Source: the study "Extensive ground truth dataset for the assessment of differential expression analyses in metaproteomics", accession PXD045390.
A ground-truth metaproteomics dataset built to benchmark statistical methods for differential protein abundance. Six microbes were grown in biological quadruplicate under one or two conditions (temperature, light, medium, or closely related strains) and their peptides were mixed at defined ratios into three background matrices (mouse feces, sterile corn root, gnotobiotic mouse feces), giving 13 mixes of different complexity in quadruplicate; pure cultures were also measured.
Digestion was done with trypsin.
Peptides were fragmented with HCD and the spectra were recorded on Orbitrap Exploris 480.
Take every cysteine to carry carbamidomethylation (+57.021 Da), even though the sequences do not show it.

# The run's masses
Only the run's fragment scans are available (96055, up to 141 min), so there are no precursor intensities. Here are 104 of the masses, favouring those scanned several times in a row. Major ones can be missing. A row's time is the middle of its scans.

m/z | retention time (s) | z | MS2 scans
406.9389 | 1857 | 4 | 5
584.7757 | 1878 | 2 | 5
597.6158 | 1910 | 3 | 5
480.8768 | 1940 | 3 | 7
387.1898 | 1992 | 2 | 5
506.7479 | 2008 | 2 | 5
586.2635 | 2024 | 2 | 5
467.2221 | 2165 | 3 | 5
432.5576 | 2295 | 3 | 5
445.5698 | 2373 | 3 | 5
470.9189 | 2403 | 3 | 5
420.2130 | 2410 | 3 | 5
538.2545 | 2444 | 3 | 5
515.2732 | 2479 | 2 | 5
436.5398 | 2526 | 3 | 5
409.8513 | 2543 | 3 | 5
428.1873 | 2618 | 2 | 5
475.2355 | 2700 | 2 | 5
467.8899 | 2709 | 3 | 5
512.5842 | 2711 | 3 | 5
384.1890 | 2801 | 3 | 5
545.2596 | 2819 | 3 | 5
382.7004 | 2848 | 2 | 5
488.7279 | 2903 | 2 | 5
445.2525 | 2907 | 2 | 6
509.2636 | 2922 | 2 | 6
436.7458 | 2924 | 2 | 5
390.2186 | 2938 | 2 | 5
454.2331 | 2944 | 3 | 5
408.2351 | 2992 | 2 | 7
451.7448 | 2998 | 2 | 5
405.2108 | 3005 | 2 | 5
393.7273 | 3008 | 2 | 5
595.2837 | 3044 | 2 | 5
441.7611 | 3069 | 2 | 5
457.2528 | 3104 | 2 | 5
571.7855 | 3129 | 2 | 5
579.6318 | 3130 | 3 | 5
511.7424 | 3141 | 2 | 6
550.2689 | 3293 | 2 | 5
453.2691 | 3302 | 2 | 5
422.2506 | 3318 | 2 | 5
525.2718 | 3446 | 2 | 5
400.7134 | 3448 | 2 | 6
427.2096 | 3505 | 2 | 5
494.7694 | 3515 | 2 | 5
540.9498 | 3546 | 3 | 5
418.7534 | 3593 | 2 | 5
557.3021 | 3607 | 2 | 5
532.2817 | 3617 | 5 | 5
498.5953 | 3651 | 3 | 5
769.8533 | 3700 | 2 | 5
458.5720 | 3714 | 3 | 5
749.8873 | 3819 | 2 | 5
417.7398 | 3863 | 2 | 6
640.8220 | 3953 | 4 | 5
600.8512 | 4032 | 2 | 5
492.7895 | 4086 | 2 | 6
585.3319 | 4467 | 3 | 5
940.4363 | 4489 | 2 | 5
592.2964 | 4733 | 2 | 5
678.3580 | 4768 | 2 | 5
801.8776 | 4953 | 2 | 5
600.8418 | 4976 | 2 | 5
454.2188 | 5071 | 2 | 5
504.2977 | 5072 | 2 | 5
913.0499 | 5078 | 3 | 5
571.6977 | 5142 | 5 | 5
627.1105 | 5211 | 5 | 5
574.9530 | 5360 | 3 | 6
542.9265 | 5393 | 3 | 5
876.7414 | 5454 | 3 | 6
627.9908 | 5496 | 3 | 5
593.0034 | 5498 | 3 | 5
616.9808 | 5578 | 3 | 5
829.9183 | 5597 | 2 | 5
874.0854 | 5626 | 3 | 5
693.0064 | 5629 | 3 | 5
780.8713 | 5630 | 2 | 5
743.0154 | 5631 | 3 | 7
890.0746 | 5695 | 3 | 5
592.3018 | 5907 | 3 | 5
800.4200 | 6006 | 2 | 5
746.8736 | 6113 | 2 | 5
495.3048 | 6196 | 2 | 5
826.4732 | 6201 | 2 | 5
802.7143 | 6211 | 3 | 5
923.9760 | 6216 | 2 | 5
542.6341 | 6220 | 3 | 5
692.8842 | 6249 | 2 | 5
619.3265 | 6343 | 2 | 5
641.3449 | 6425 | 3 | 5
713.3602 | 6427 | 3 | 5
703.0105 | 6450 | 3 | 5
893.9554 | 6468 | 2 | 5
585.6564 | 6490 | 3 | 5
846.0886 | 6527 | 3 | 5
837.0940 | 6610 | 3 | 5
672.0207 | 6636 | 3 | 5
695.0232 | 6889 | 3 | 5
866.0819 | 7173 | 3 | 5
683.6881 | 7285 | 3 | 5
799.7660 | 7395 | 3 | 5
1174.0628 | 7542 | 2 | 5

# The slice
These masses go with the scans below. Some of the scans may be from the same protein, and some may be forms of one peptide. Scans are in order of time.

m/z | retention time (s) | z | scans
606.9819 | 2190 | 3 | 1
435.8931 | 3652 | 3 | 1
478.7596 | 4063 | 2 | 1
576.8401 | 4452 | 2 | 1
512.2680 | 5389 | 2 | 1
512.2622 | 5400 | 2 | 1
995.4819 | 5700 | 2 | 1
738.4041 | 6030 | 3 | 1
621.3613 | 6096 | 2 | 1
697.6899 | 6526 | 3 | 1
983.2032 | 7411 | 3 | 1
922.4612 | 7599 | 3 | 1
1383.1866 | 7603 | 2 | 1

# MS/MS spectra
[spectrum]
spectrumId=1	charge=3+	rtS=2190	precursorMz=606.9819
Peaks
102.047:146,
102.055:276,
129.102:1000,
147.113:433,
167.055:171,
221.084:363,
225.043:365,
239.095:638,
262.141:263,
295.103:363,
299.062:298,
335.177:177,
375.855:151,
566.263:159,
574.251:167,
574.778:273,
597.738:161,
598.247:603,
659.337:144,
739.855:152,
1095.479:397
What it could be: unassigned

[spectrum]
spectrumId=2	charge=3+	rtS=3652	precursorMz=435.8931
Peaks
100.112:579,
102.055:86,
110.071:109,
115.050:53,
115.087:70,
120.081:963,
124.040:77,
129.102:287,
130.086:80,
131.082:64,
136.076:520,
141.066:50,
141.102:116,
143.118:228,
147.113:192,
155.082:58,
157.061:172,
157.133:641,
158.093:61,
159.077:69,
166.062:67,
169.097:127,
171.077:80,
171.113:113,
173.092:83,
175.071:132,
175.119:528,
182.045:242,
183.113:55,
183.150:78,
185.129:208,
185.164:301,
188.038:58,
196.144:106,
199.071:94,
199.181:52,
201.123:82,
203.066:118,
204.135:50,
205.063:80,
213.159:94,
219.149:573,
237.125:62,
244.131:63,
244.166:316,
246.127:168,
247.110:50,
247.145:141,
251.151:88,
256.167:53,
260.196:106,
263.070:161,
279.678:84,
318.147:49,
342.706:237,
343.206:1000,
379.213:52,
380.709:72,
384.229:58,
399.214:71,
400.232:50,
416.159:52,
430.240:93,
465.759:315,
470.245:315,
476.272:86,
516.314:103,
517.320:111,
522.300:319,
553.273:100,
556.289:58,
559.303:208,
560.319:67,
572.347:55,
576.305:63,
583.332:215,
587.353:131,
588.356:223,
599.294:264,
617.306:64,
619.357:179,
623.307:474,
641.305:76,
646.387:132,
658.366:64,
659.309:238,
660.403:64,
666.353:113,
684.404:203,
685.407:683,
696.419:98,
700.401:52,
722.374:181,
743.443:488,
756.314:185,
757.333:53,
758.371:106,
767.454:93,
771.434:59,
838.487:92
What it could be:
1) SDYTAALIASHR picked at isotope +1 (fairly confident)
2) DM[+15.9949]LAVSDNLRR (doubtful)
From: Nickel import system ATP-binding protein NikD (pRL90252, Q1M8V8, Rhizobium johnstonii)
Peaks accounted for under the best match:
| m/z | ion |
|---|---|
| 110.071 | immonium H |
| 136.076 | immonium Y |
| 158.093 | y1-NH3 |
| 175.071 | a2 |
| 175.119 | y1 |
| 203.066 | b2 |
| 384.229 | y7^2 |
| 399.214 | y3 |
| 470.245 | y4 |
| 583.332 | y5 |
| 696.419 | y6 |
| 767.454 | y7 |
| 838.487 | y8 |

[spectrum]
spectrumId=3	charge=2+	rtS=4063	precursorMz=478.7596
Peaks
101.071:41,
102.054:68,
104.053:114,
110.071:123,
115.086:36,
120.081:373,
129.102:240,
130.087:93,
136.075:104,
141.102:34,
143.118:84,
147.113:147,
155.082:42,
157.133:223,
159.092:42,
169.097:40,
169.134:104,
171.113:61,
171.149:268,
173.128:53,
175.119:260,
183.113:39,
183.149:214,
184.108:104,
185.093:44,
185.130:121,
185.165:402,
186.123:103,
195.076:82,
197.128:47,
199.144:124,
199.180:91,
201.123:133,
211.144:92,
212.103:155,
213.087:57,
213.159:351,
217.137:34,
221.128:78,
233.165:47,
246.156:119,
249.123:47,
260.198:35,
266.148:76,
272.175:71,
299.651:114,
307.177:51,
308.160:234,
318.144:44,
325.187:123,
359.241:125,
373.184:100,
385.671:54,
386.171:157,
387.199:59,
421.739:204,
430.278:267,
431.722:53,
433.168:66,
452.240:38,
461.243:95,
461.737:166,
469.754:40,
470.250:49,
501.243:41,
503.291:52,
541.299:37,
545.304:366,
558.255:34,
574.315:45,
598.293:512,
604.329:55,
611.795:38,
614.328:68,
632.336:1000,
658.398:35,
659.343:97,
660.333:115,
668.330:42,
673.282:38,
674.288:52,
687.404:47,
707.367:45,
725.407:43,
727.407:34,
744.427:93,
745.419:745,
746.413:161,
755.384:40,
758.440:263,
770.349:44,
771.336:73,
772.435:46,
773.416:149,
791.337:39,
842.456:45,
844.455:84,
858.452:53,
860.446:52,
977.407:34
What it could be:
1) NPLSDALAR (confident)
From: Alcohol dehydrogenase 2 (pRL100135, Q1M814, Rhizobium johnstonii)
Peaks accounted for:
| m/z | ion |
|---|---|
| 175.119 | y1 |
| 184.108 | a2 |
| 195.076 | b2-NH3 |
| 212.103 | b2 |
| 246.156 | y2 |
| 307.177 | b3-H2O |
| 308.160 | b3-NH3 |
| 325.187 | b3 |
| 359.241 | y3 |
| 421.739 | y8^2 |
| 430.278 | y4 |
| 469.754 | parent-H2O^2 |
| 470.250 | parent-NH3^2 |
| 545.304 | y5 |
| 614.328 | y6-H2O |
| 632.336 | y6 |
| 727.407 | y7-H2O |
| 745.419 | y7 |

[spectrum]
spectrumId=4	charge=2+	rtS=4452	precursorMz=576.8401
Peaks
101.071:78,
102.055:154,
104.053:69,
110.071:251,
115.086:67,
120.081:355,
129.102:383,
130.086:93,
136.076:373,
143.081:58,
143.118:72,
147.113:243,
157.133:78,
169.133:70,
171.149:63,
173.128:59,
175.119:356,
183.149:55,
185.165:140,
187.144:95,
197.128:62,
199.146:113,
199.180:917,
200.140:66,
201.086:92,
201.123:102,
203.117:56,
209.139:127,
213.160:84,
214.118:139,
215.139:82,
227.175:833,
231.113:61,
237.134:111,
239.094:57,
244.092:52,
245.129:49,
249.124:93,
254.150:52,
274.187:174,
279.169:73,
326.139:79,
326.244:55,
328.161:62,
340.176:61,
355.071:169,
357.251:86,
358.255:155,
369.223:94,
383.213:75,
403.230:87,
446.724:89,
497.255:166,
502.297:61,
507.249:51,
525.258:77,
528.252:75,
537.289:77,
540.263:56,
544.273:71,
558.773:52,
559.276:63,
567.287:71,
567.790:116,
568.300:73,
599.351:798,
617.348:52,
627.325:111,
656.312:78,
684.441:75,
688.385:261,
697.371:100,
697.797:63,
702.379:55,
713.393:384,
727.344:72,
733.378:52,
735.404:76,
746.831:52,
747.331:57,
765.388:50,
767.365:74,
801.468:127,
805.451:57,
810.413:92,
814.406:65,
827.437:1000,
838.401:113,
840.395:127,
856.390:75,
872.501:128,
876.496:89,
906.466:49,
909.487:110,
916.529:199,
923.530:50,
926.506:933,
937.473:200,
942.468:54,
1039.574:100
What it could be:
1) LLVNNPVEVR (confident)
From: Alcohol dehydrogenase 2 (pRL100135, Q1M814, Rhizobium johnstonii)
Peaks accounted for:
| m/z | ion |
|---|---|
| 102.055 | immonium E |
| 169.133 | PV-CO internal |
| 175.119 | y1 |
| 185.165 | LV-CO internal |
| 197.128 | PV internal |
| 199.180 | a2 |
| 213.160 | LV internal |
| 214.118 | VN internal |
| 227.175 | b2 |
| 274.187 | y2 |
| 326.244 | b3 |
| 328.161 | VNN internal |
| 403.230 | y3 |
| 502.297 | y4 |
| 599.351 | y5 |
| 713.393 | y6 |
| 810.413 | y7-NH3 |
| 827.437 | y7 |
| 909.487 | y8-NH3 |
| 926.506 | y8 |
Probable second peptide in the scan: QRNEQAEAIAEELVK (3+, m/z 576.63): y1 147.113, b4 528.252, y5 617.348, b5 656.312, y6 688.385, b6 727.344, y7 801.468, b7 856.390

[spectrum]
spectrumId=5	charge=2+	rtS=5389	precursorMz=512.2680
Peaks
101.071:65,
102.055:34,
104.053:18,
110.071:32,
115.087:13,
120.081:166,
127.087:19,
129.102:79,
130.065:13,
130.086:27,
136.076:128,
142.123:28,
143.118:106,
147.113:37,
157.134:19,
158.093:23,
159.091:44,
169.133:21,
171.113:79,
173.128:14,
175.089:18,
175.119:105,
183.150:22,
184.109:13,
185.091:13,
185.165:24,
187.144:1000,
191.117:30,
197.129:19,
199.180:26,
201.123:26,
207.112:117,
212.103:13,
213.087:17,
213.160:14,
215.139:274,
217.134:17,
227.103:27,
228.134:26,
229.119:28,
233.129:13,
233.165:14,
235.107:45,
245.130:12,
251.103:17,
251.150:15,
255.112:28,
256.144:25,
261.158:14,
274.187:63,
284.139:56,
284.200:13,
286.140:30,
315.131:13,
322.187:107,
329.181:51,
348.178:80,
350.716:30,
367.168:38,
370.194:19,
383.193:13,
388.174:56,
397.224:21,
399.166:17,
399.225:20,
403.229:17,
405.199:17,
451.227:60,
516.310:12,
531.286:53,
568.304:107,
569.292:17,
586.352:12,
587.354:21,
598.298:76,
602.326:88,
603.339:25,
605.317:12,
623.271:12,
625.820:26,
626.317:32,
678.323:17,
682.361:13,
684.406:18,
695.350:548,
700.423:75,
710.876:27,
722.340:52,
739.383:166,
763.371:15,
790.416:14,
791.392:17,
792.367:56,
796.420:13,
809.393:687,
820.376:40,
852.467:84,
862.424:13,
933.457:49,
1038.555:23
What it could be:
1) TINPFEFR (confident)
From: Alcohol dehydrogenase 2 (pRL100135, Q1M814, Rhizobium johnstonii)
Peaks accounted for:
| m/z | ion |
|---|---|
| 102.055 | immonium E |
| 120.081 | immonium F |
| 158.093 | y1-NH3 |
| 175.119 | y1 |
| 184.109 | NP-CO internal |
| 187.144 | a2 |
| 197.129 | b2-H2O |
| 212.103 | NP internal |
| 215.139 | b2 |
| 217.134 | PF-CO internal |
| 228.134 | IN internal |
| 245.130 | PF internal |
| 322.187 | y2 |
| 329.181 | b3 |
| 348.178 | y5^2 |
| 405.199 | y6^2 |
| 451.227 | y3 |
| 598.298 | y4 |
| 678.323 | y5-NH3 |
| 695.350 | y5 |
| 792.367 | y6-NH3 |
| 809.393 | y6 |

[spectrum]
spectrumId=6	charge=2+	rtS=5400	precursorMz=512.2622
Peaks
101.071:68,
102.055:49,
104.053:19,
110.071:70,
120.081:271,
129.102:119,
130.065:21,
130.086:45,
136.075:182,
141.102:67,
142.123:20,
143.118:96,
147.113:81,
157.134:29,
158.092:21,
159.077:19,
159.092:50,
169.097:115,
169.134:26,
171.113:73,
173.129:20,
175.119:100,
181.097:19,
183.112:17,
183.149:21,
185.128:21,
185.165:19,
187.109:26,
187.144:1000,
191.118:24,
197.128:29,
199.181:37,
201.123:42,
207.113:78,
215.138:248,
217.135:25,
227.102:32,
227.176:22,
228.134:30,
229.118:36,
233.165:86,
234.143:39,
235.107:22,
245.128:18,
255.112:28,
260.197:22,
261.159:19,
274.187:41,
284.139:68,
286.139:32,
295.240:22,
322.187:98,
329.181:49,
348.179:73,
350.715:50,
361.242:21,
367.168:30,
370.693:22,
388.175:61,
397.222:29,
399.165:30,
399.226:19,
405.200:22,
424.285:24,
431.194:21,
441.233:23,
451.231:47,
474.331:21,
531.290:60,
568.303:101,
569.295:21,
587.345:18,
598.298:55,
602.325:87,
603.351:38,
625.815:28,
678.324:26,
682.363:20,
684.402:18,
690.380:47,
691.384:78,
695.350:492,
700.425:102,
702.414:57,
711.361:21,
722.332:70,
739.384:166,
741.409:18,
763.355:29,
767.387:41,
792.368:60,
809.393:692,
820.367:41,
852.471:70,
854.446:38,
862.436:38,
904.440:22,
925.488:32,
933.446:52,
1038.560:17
The same precursor as scan 5 and at about the same time. Recurring here: that scan's y1, y2, y3, y4, y5, y5^2, y6 and y6^2.
What it could be:
1) TINPFEFR (fairly confident)
From: Alcohol dehydrogenase 2 (pRL100135, Q1M814, Rhizobium johnstonii)
Peaks accounted for:
| m/z | ion |
|---|---|
| 102.055 | immonium E |
| 120.081 | immonium F |
| 158.092 | y1-NH3 |
| 175.119 | y1 |
| 187.144 | a2 |
| 197.128 | b2-H2O |
| 215.138 | b2 |
| 217.135 | PF-CO internal |
| 228.134 | IN internal |
| 245.128 | PF internal |
| 322.187 | y2 |
| 329.181 | b3 |
| 348.179 | y5^2 |
| 405.200 | y6^2 |
| 451.231 | y3 |
| 598.298 | y4 |
| 678.324 | y5-NH3 |
| 695.350 | y5 |
| 792.368 | y6-NH3 |
| 809.393 | y6 |

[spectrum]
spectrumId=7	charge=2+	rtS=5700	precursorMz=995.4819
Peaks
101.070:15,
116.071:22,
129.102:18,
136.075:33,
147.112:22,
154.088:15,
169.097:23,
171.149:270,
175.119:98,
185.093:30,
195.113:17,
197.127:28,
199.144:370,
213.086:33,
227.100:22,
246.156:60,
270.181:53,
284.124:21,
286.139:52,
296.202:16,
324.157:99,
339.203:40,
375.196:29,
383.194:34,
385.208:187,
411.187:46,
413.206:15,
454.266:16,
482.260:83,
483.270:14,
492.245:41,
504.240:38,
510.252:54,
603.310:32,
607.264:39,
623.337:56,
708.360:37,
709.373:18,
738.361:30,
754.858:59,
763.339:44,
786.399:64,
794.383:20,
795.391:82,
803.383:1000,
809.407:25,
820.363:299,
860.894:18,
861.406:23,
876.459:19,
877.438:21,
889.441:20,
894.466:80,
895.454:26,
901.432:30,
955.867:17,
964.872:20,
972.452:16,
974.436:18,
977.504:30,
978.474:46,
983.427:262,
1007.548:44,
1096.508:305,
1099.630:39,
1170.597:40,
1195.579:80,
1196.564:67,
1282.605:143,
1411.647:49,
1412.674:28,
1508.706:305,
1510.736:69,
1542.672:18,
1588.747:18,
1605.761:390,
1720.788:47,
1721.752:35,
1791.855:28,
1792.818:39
What it could be:
1) VVADPPESVLYGCVEEAR (confident)
From: Alcohol dehydrogenase 2 (pRL100135, Q1M814, Rhizobium johnstonii)
Peaks accounted for:
| m/z | ion |
|---|---|
| 136.075 | immonium Y |
| 171.149 | a2 |
| 175.119 | y1 |
| 185.093 | DP-CO internal |
| 195.113 | PP internal |
| 199.144 | b2 |
| 213.086 | DP internal |
| 246.156 | y2 |
| 270.181 | b3 |
| 284.124 | ADP internal |
| 286.139 | VAD internal |
| 324.157 | PPE internal |
| 375.196 | y3 |
| 383.194 | VADP internal |
| 385.208 | b4 |
| 411.187 | PPES internal |
| 413.206 | PESV internal |
| 454.266 | a5 |
| 482.260 | b5 |
| 504.240 | y4 |
| 603.310 | y5 |
| 623.337 | PPESVL internal |
| 708.360 | b7 |
| 754.858 | y13^2 |
| 763.339 | y6 |
| 794.383 | y14-H2O^2 |
| 795.391 | b8 |
| 803.383 | y14^2 |
| 820.363 | y7 |
| 860.894 | y15^2 |
| 894.466 | b9 |
| 983.427 | y8 |
| 1007.548 | b10 |
| 1096.508 | y9 |
| 1170.597 | b11 |
| 1195.579 | y10 |
| 1282.605 | y11 |
| 1411.647 | y12 |
| 1508.706 | y13 |
| 1588.747 | y14-NH3 |
| 1605.761 | y14 |
| 1720.788 | y15 |

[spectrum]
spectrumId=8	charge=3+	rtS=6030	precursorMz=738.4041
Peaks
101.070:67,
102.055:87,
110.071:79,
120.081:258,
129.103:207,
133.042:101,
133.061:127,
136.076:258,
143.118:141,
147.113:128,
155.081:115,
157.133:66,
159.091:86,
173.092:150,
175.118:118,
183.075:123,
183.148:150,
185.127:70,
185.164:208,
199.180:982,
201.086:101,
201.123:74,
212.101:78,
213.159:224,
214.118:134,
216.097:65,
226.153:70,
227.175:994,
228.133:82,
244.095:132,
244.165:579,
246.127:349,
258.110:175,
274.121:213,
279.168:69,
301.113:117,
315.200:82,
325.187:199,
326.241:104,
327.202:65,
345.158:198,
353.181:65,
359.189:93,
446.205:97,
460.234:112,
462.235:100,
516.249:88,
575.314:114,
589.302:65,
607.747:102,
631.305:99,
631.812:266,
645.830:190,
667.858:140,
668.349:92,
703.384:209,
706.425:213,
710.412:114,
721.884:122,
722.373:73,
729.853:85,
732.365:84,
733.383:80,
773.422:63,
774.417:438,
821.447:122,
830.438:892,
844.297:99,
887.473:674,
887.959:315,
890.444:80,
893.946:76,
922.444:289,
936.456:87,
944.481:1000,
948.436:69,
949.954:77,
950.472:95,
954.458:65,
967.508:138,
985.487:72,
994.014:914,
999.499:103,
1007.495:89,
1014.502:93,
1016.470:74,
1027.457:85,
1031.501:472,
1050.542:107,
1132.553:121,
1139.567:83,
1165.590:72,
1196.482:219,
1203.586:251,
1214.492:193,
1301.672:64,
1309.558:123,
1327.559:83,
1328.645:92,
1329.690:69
Relative to scan 4, the neutral mass is about 1060.52 Da heavier. Recurring here: scan 4's b2, b3 and y1.
What it could be:
1) LLVNNPVEVREEDALALYR (confident)
From: Alcohol dehydrogenase 2 (pRL100135, Q1M814, Rhizobium johnstonii)
Peaks accounted for:
| m/z | ion |
|---|---|
| 102.055 | immonium E |
| 136.076 | immonium Y |
| 175.118 | y1 |
| 199.180 | a2 |
| 227.175 | b2 |
| 326.241 | b3 |
| 327.202 | LVN internal |
| 667.858 | y11^2 |
| 706.425 | y6 |
| 732.365 | y12^2 |
| 821.447 | y7 |
| 830.438 | y14^2 |
| 887.473 | y15^2 |
| 944.481 | y16^2 |
| 985.487 | y17-NH3^2 |
| 994.014 | y17^2 |
| 1050.542 | y18^2 |
Probable second peptide in the scan: EAGIGSSSHSADDILAQLM[+15.9949]APK (3+, m/z 738.70): y1 147.113, b2 201.086, y2 244.165, b3 258.110, y3 315.200, y4 462.235, y6 703.384, y7 774.417, b13 1214.492, y12 1301.672

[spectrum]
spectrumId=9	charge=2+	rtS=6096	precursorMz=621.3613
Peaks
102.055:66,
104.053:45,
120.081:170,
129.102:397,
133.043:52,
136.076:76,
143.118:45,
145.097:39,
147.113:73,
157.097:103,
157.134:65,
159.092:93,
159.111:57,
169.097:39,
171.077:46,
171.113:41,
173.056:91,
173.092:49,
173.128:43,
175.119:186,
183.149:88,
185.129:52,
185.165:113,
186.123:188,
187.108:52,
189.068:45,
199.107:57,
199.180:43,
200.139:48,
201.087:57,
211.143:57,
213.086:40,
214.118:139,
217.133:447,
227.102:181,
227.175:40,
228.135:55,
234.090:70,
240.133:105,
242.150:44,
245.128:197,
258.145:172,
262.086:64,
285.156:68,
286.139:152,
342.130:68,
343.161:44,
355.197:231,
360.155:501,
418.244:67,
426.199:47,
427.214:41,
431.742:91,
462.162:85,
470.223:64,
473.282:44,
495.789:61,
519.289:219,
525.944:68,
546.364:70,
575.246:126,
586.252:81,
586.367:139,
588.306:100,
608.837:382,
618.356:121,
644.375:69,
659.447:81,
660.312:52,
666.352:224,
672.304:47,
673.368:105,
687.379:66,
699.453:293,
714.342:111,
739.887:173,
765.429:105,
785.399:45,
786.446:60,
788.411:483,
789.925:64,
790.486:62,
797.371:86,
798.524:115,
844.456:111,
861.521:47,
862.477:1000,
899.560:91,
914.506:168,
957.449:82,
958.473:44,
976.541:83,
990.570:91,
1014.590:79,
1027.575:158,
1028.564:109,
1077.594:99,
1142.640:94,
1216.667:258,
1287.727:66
What it could be:
1) VGADTVLAQIVR (fairly confident)
From: P-type Cu(2+) transporter (pRL110331, Q1M656, Rhizobium johnstonii)
Peaks accounted for:
| m/z | ion |
|---|---|
| 129.102 | a2 |
| 157.097 | b2 |
| 175.119 | y1 |
| 200.139 | a3 |
| 228.135 | b3 |
| 343.161 | b4 |
| 426.199 | b5-H2O |
| 586.367 | y5 |
| 699.453 | y6 |
| 798.524 | y7 |
| 899.560 | y8 |
| 1014.590 | y9 |
| 1142.640 | y11 |
Probable second peptide in the scan: CTAEIPLTDAMIASLKK (3+, m/z 621.33): y1 147.113, b2 262.086, b4 462.162, y5 546.364, b5 575.246, y6 659.447, b6 672.304, y7 790.486, y8 861.521, y10 1077.594, y12 1287.727

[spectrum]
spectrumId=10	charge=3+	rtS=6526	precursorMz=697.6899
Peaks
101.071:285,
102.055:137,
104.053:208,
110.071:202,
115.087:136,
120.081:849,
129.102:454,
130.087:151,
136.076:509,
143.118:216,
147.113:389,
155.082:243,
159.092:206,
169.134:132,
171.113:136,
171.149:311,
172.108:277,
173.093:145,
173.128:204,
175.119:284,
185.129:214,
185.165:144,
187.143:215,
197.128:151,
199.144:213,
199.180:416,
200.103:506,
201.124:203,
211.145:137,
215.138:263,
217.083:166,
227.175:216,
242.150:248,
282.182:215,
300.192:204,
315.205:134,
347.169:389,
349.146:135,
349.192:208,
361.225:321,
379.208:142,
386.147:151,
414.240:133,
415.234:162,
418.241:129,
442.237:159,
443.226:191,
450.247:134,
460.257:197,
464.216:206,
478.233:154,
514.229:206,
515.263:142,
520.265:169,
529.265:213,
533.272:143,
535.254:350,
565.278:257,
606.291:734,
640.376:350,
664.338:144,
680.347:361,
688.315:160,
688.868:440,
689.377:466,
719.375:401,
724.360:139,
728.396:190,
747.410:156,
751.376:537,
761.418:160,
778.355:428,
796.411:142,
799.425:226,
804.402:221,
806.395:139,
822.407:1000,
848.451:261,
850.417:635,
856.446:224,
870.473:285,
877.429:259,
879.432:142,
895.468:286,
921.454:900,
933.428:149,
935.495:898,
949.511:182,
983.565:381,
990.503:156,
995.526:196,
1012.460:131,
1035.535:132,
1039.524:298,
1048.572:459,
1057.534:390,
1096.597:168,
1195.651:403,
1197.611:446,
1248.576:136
What it could be:
1) LRDVGVTDNSLAMLAADAMK (confident)
From: Alcohol dehydrogenase 2 (pRL100135, Q1M814, Rhizobium johnstonii)
Peaks accounted for:
| m/z | ion |
|---|---|
| 104.053 | immonium M |
| 129.102 | y1-H2O |
| 130.087 | y1-NH3 |
| 147.113 | y1 |
| 349.192 | y3 |
| 464.216 | y4 |
| 520.265 | b10-H2O^2 |
| 529.265 | b10^2 |
| 535.254 | y5 |
| 606.291 | y6 |
| 640.376 | b6 |
| 719.375 | y7 |
| 850.417 | y8 |
| 856.446 | b8 |
| 921.454 | y9 |
| 1039.524 | b10-H2O |
| 1057.534 | b10 |
Probable second peptide in the scan: QAFLLASVENFR (2+, m/z 697.87): y1 175.119, b2 200.103, b3 347.169, b4 460.257, y5 664.338, y6 751.376, y7 822.407, y8 935.495, y9 1048.572, y10 1195.651

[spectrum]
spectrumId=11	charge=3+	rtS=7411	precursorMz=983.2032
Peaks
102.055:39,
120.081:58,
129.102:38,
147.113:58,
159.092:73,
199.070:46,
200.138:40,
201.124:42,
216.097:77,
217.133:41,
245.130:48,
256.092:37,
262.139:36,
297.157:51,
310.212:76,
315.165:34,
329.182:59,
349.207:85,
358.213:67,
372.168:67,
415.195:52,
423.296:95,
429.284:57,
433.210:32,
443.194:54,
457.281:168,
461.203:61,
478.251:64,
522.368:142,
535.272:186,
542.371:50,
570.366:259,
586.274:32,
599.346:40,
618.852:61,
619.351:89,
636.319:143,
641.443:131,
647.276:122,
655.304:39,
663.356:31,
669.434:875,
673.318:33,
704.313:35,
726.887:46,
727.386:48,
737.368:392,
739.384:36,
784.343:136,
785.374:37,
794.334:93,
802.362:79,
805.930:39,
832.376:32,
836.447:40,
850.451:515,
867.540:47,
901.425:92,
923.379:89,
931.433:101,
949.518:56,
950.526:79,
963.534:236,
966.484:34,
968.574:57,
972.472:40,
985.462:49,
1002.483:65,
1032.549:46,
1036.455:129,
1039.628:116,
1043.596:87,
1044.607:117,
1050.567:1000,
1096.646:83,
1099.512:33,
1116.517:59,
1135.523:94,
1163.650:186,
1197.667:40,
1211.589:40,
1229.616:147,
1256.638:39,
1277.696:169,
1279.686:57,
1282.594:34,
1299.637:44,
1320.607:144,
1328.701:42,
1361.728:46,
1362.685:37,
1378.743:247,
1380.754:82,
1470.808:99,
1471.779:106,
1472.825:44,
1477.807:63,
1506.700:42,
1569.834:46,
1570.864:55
What it could be:
1) FPLVLVPTTAGTGSEVTNISIITTGETTK (confident)
From: Alcohol dehydrogenase 2 (pRL100135, Q1M814, Rhizobium johnstonii)
Peaks accounted for:
| m/z | ion |
|---|---|
| 102.055 | immonium E |
| 120.081 | immonium F |
| 129.102 | y1-H2O |
| 147.113 | y1 |
| 201.124 | VT internal |
| 216.097 | TN internal |
| 217.133 | a2 |
| 245.130 | b2 |
| 297.157 | VTN-H2O internal |
| 310.212 | PLV internal |
| 315.165 | VTN internal |
| 329.182 | TNI internal |
| 349.207 | y3 |
| 358.213 | b3 |
| 423.296 | PLVL internal |
| 429.284 | a4 |
| 457.281 | b4 |
| 478.251 | y4 |
| 522.368 | PLVLV internal |
| 535.272 | y5 |
| 542.371 | a5 |
| 570.366 | b5 |
| 636.319 | y6 |
| 641.443 | a6 |
| 669.434 | b6 |
| 737.368 | y7 |
| 850.451 | y8 |
| 867.540 | b8 |
| 963.534 | y9 |
| 968.574 | b9 |
| 1032.549 | y10-H2O |
| 1039.628 | b10 |
| 1050.567 | y10 |
| 1096.646 | b11 |
| 1163.650 | y11 |
| 1277.696 | y12 |
| 1361.728 | y13-NH3 |
| 1378.743 | y13 |
| 1477.807 | y14 |

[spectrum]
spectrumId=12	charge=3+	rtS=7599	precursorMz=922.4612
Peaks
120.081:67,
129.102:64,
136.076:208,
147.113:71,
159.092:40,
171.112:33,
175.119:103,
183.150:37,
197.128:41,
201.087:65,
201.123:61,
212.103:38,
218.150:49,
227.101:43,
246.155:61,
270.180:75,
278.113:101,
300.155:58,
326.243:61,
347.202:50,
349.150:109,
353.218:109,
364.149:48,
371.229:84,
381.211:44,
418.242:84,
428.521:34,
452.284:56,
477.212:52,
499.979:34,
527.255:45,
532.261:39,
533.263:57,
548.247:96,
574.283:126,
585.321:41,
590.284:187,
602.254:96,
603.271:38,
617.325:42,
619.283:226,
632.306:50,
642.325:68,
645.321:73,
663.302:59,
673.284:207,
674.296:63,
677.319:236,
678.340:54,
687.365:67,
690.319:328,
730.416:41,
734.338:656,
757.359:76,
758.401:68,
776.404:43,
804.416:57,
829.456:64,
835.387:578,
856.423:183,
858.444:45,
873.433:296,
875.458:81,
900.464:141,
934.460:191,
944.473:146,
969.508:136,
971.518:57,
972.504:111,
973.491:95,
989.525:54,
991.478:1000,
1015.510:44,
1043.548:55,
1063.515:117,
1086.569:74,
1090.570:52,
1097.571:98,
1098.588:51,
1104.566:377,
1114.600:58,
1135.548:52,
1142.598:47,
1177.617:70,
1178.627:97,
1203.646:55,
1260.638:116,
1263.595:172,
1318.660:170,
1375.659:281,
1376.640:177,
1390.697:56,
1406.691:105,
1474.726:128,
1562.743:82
What it could be:
1) YNAQAAAPLYAELADVLGVTGSGDATAR (confident)
From: Alcohol dehydrogenase 2 (pRL100135, Q1M814, Rhizobium johnstonii)
Peaks accounted for:
| m/z | ion |
|---|---|
| 136.076 | immonium Y |
| 171.112 | LG internal |
| 175.119 | y1 |
| 201.087 | AE internal |
| 201.123 | VT internal |
| 246.155 | y2 |
| 278.113 | b2 |
| 300.155 | LAD internal |
| 347.202 | y3 |
| 349.150 | b3 |
| 353.218 | AAPL internal |
| 364.149 | YAE internal |
| 418.242 | y4 |
| 477.212 | b4 |
| 533.263 | y5 |
| 548.247 | b5 |
| 574.283 | PLYAE internal |
| 590.284 | y6 |
| 602.254 | b6-NH3 |
| 619.283 | b6 |
| 673.284 | b7-NH3 |
| 677.319 | y7 |
| 687.365 | PLYAEL internal |
| 690.319 | b7 |
| 734.338 | y8 |
| 835.387 | y9 |
| 900.464 | b9 |
| 934.460 | y10 |
| 991.478 | y11 |
| 1063.515 | b10 |
| 1086.569 | y12-H2O |
| 1104.566 | y12 |
| 1203.646 | y13 |
| 1263.595 | b12 |
| 1318.660 | y14 |
| 1562.743 | b15 |
Probable second peptide in the scan: VGLTVDYQIVDNFYAK (2+, m/z 922.98): y1 147.113, y2 218.150, b3 270.180, b4 371.229, y3 381.211, b6 585.321, y5 642.325, y7 856.423, y8 969.508, b9 989.525, y11 1375.659, y12 1474.726

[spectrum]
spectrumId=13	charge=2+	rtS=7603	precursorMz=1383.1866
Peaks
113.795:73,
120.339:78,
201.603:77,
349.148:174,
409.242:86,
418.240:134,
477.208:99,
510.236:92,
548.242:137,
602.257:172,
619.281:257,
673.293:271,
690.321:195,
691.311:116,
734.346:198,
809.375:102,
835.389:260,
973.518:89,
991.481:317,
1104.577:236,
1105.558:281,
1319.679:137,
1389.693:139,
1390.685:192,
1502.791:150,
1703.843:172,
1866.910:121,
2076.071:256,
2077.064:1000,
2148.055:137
The same neutral mass as scan 12, at another charge and at about the same time. Recurring here: scan 12's b5, b6, b7, y4, y8, y9, y11 and y12.
What it could be:
1) YNAQAAAPLYAELADVLGVTGSGDATAR (fairly confident)
From: Alcohol dehydrogenase 2 (pRL100135, Q1M814, Rhizobium johnstonii)
Peaks accounted for:
| m/z | ion |
|---|---|
| 349.148 | b3 |
| 418.240 | y4 |
| 477.208 | b4 |
| 548.242 | b5 |
| 602.257 | b6-NH3 |
| 619.281 | b6 |
| 673.293 | b7-NH3 |
| 690.321 | b7 |
| 734.346 | y8 |
| 835.389 | y9 |
| 991.481 | y11 |
| 1104.577 | y12 |
| 1389.693 | y15 |
| 1390.685 | y15 M+1 |
| 1502.791 | y16 |
| 2076.071 | y21 |

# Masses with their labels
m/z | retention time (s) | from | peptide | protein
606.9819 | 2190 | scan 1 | not assigned | -
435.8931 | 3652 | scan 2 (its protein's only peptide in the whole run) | SDYTAALIASHR picked at isotope +1 | Nickel import system ATP-binding protein NikD (Q1M8V8) (rests on one peptide)
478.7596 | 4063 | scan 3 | NPLSDALAR | Alcohol dehydrogenase 2 (Q1M814)
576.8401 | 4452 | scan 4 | LLVNNPVEVR | Alcohol dehydrogenase 2 (Q1M814)
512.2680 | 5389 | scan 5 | TINPFEFR | Alcohol dehydrogenase 2 (Q1M814)
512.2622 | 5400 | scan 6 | TINPFEFR | Alcohol dehydrogenase 2 (Q1M814)
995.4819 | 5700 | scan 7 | VVADPPESVLYGCVEEAR | Alcohol dehydrogenase 2 (Q1M814)
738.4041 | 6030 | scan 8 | LLVNNPVEVREEDALALYR | Alcohol dehydrogenase 2 (Q1M814)
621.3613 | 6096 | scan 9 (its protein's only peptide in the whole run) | VGADTVLAQIVR | P-type Cu(2+) transporter (Q1M656) (rests on one peptide)
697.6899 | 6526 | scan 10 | LRDVGVTDNSLAMLAADAMK | Alcohol dehydrogenase 2 (Q1M814)
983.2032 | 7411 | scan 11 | FPLVLVPTTAGTGSEVTNISIITTGETTK | Alcohol dehydrogenase 2 (Q1M814)
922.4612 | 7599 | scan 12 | YNAQAAAPLYAELADVLGVTGSGDATAR | Alcohol dehydrogenase 2 (Q1M814)
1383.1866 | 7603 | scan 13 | YNAQAAAPLYAELADVLGVTGSGDATAR | Alcohol dehydrogenase 2 (Q1M814)

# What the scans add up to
- Scans 3, 4, 5, 6, 7, 8, 10, 11, 12 and 13: 8 peptides of Alcohol dehydrogenase 2 (pRL100135, Q1M814, Rhizobium johnstonii). These scans cover residues 7-14, 76-93, 139-167, 217-225, 299-326, 347-366 and 370-388 of its 391 residues.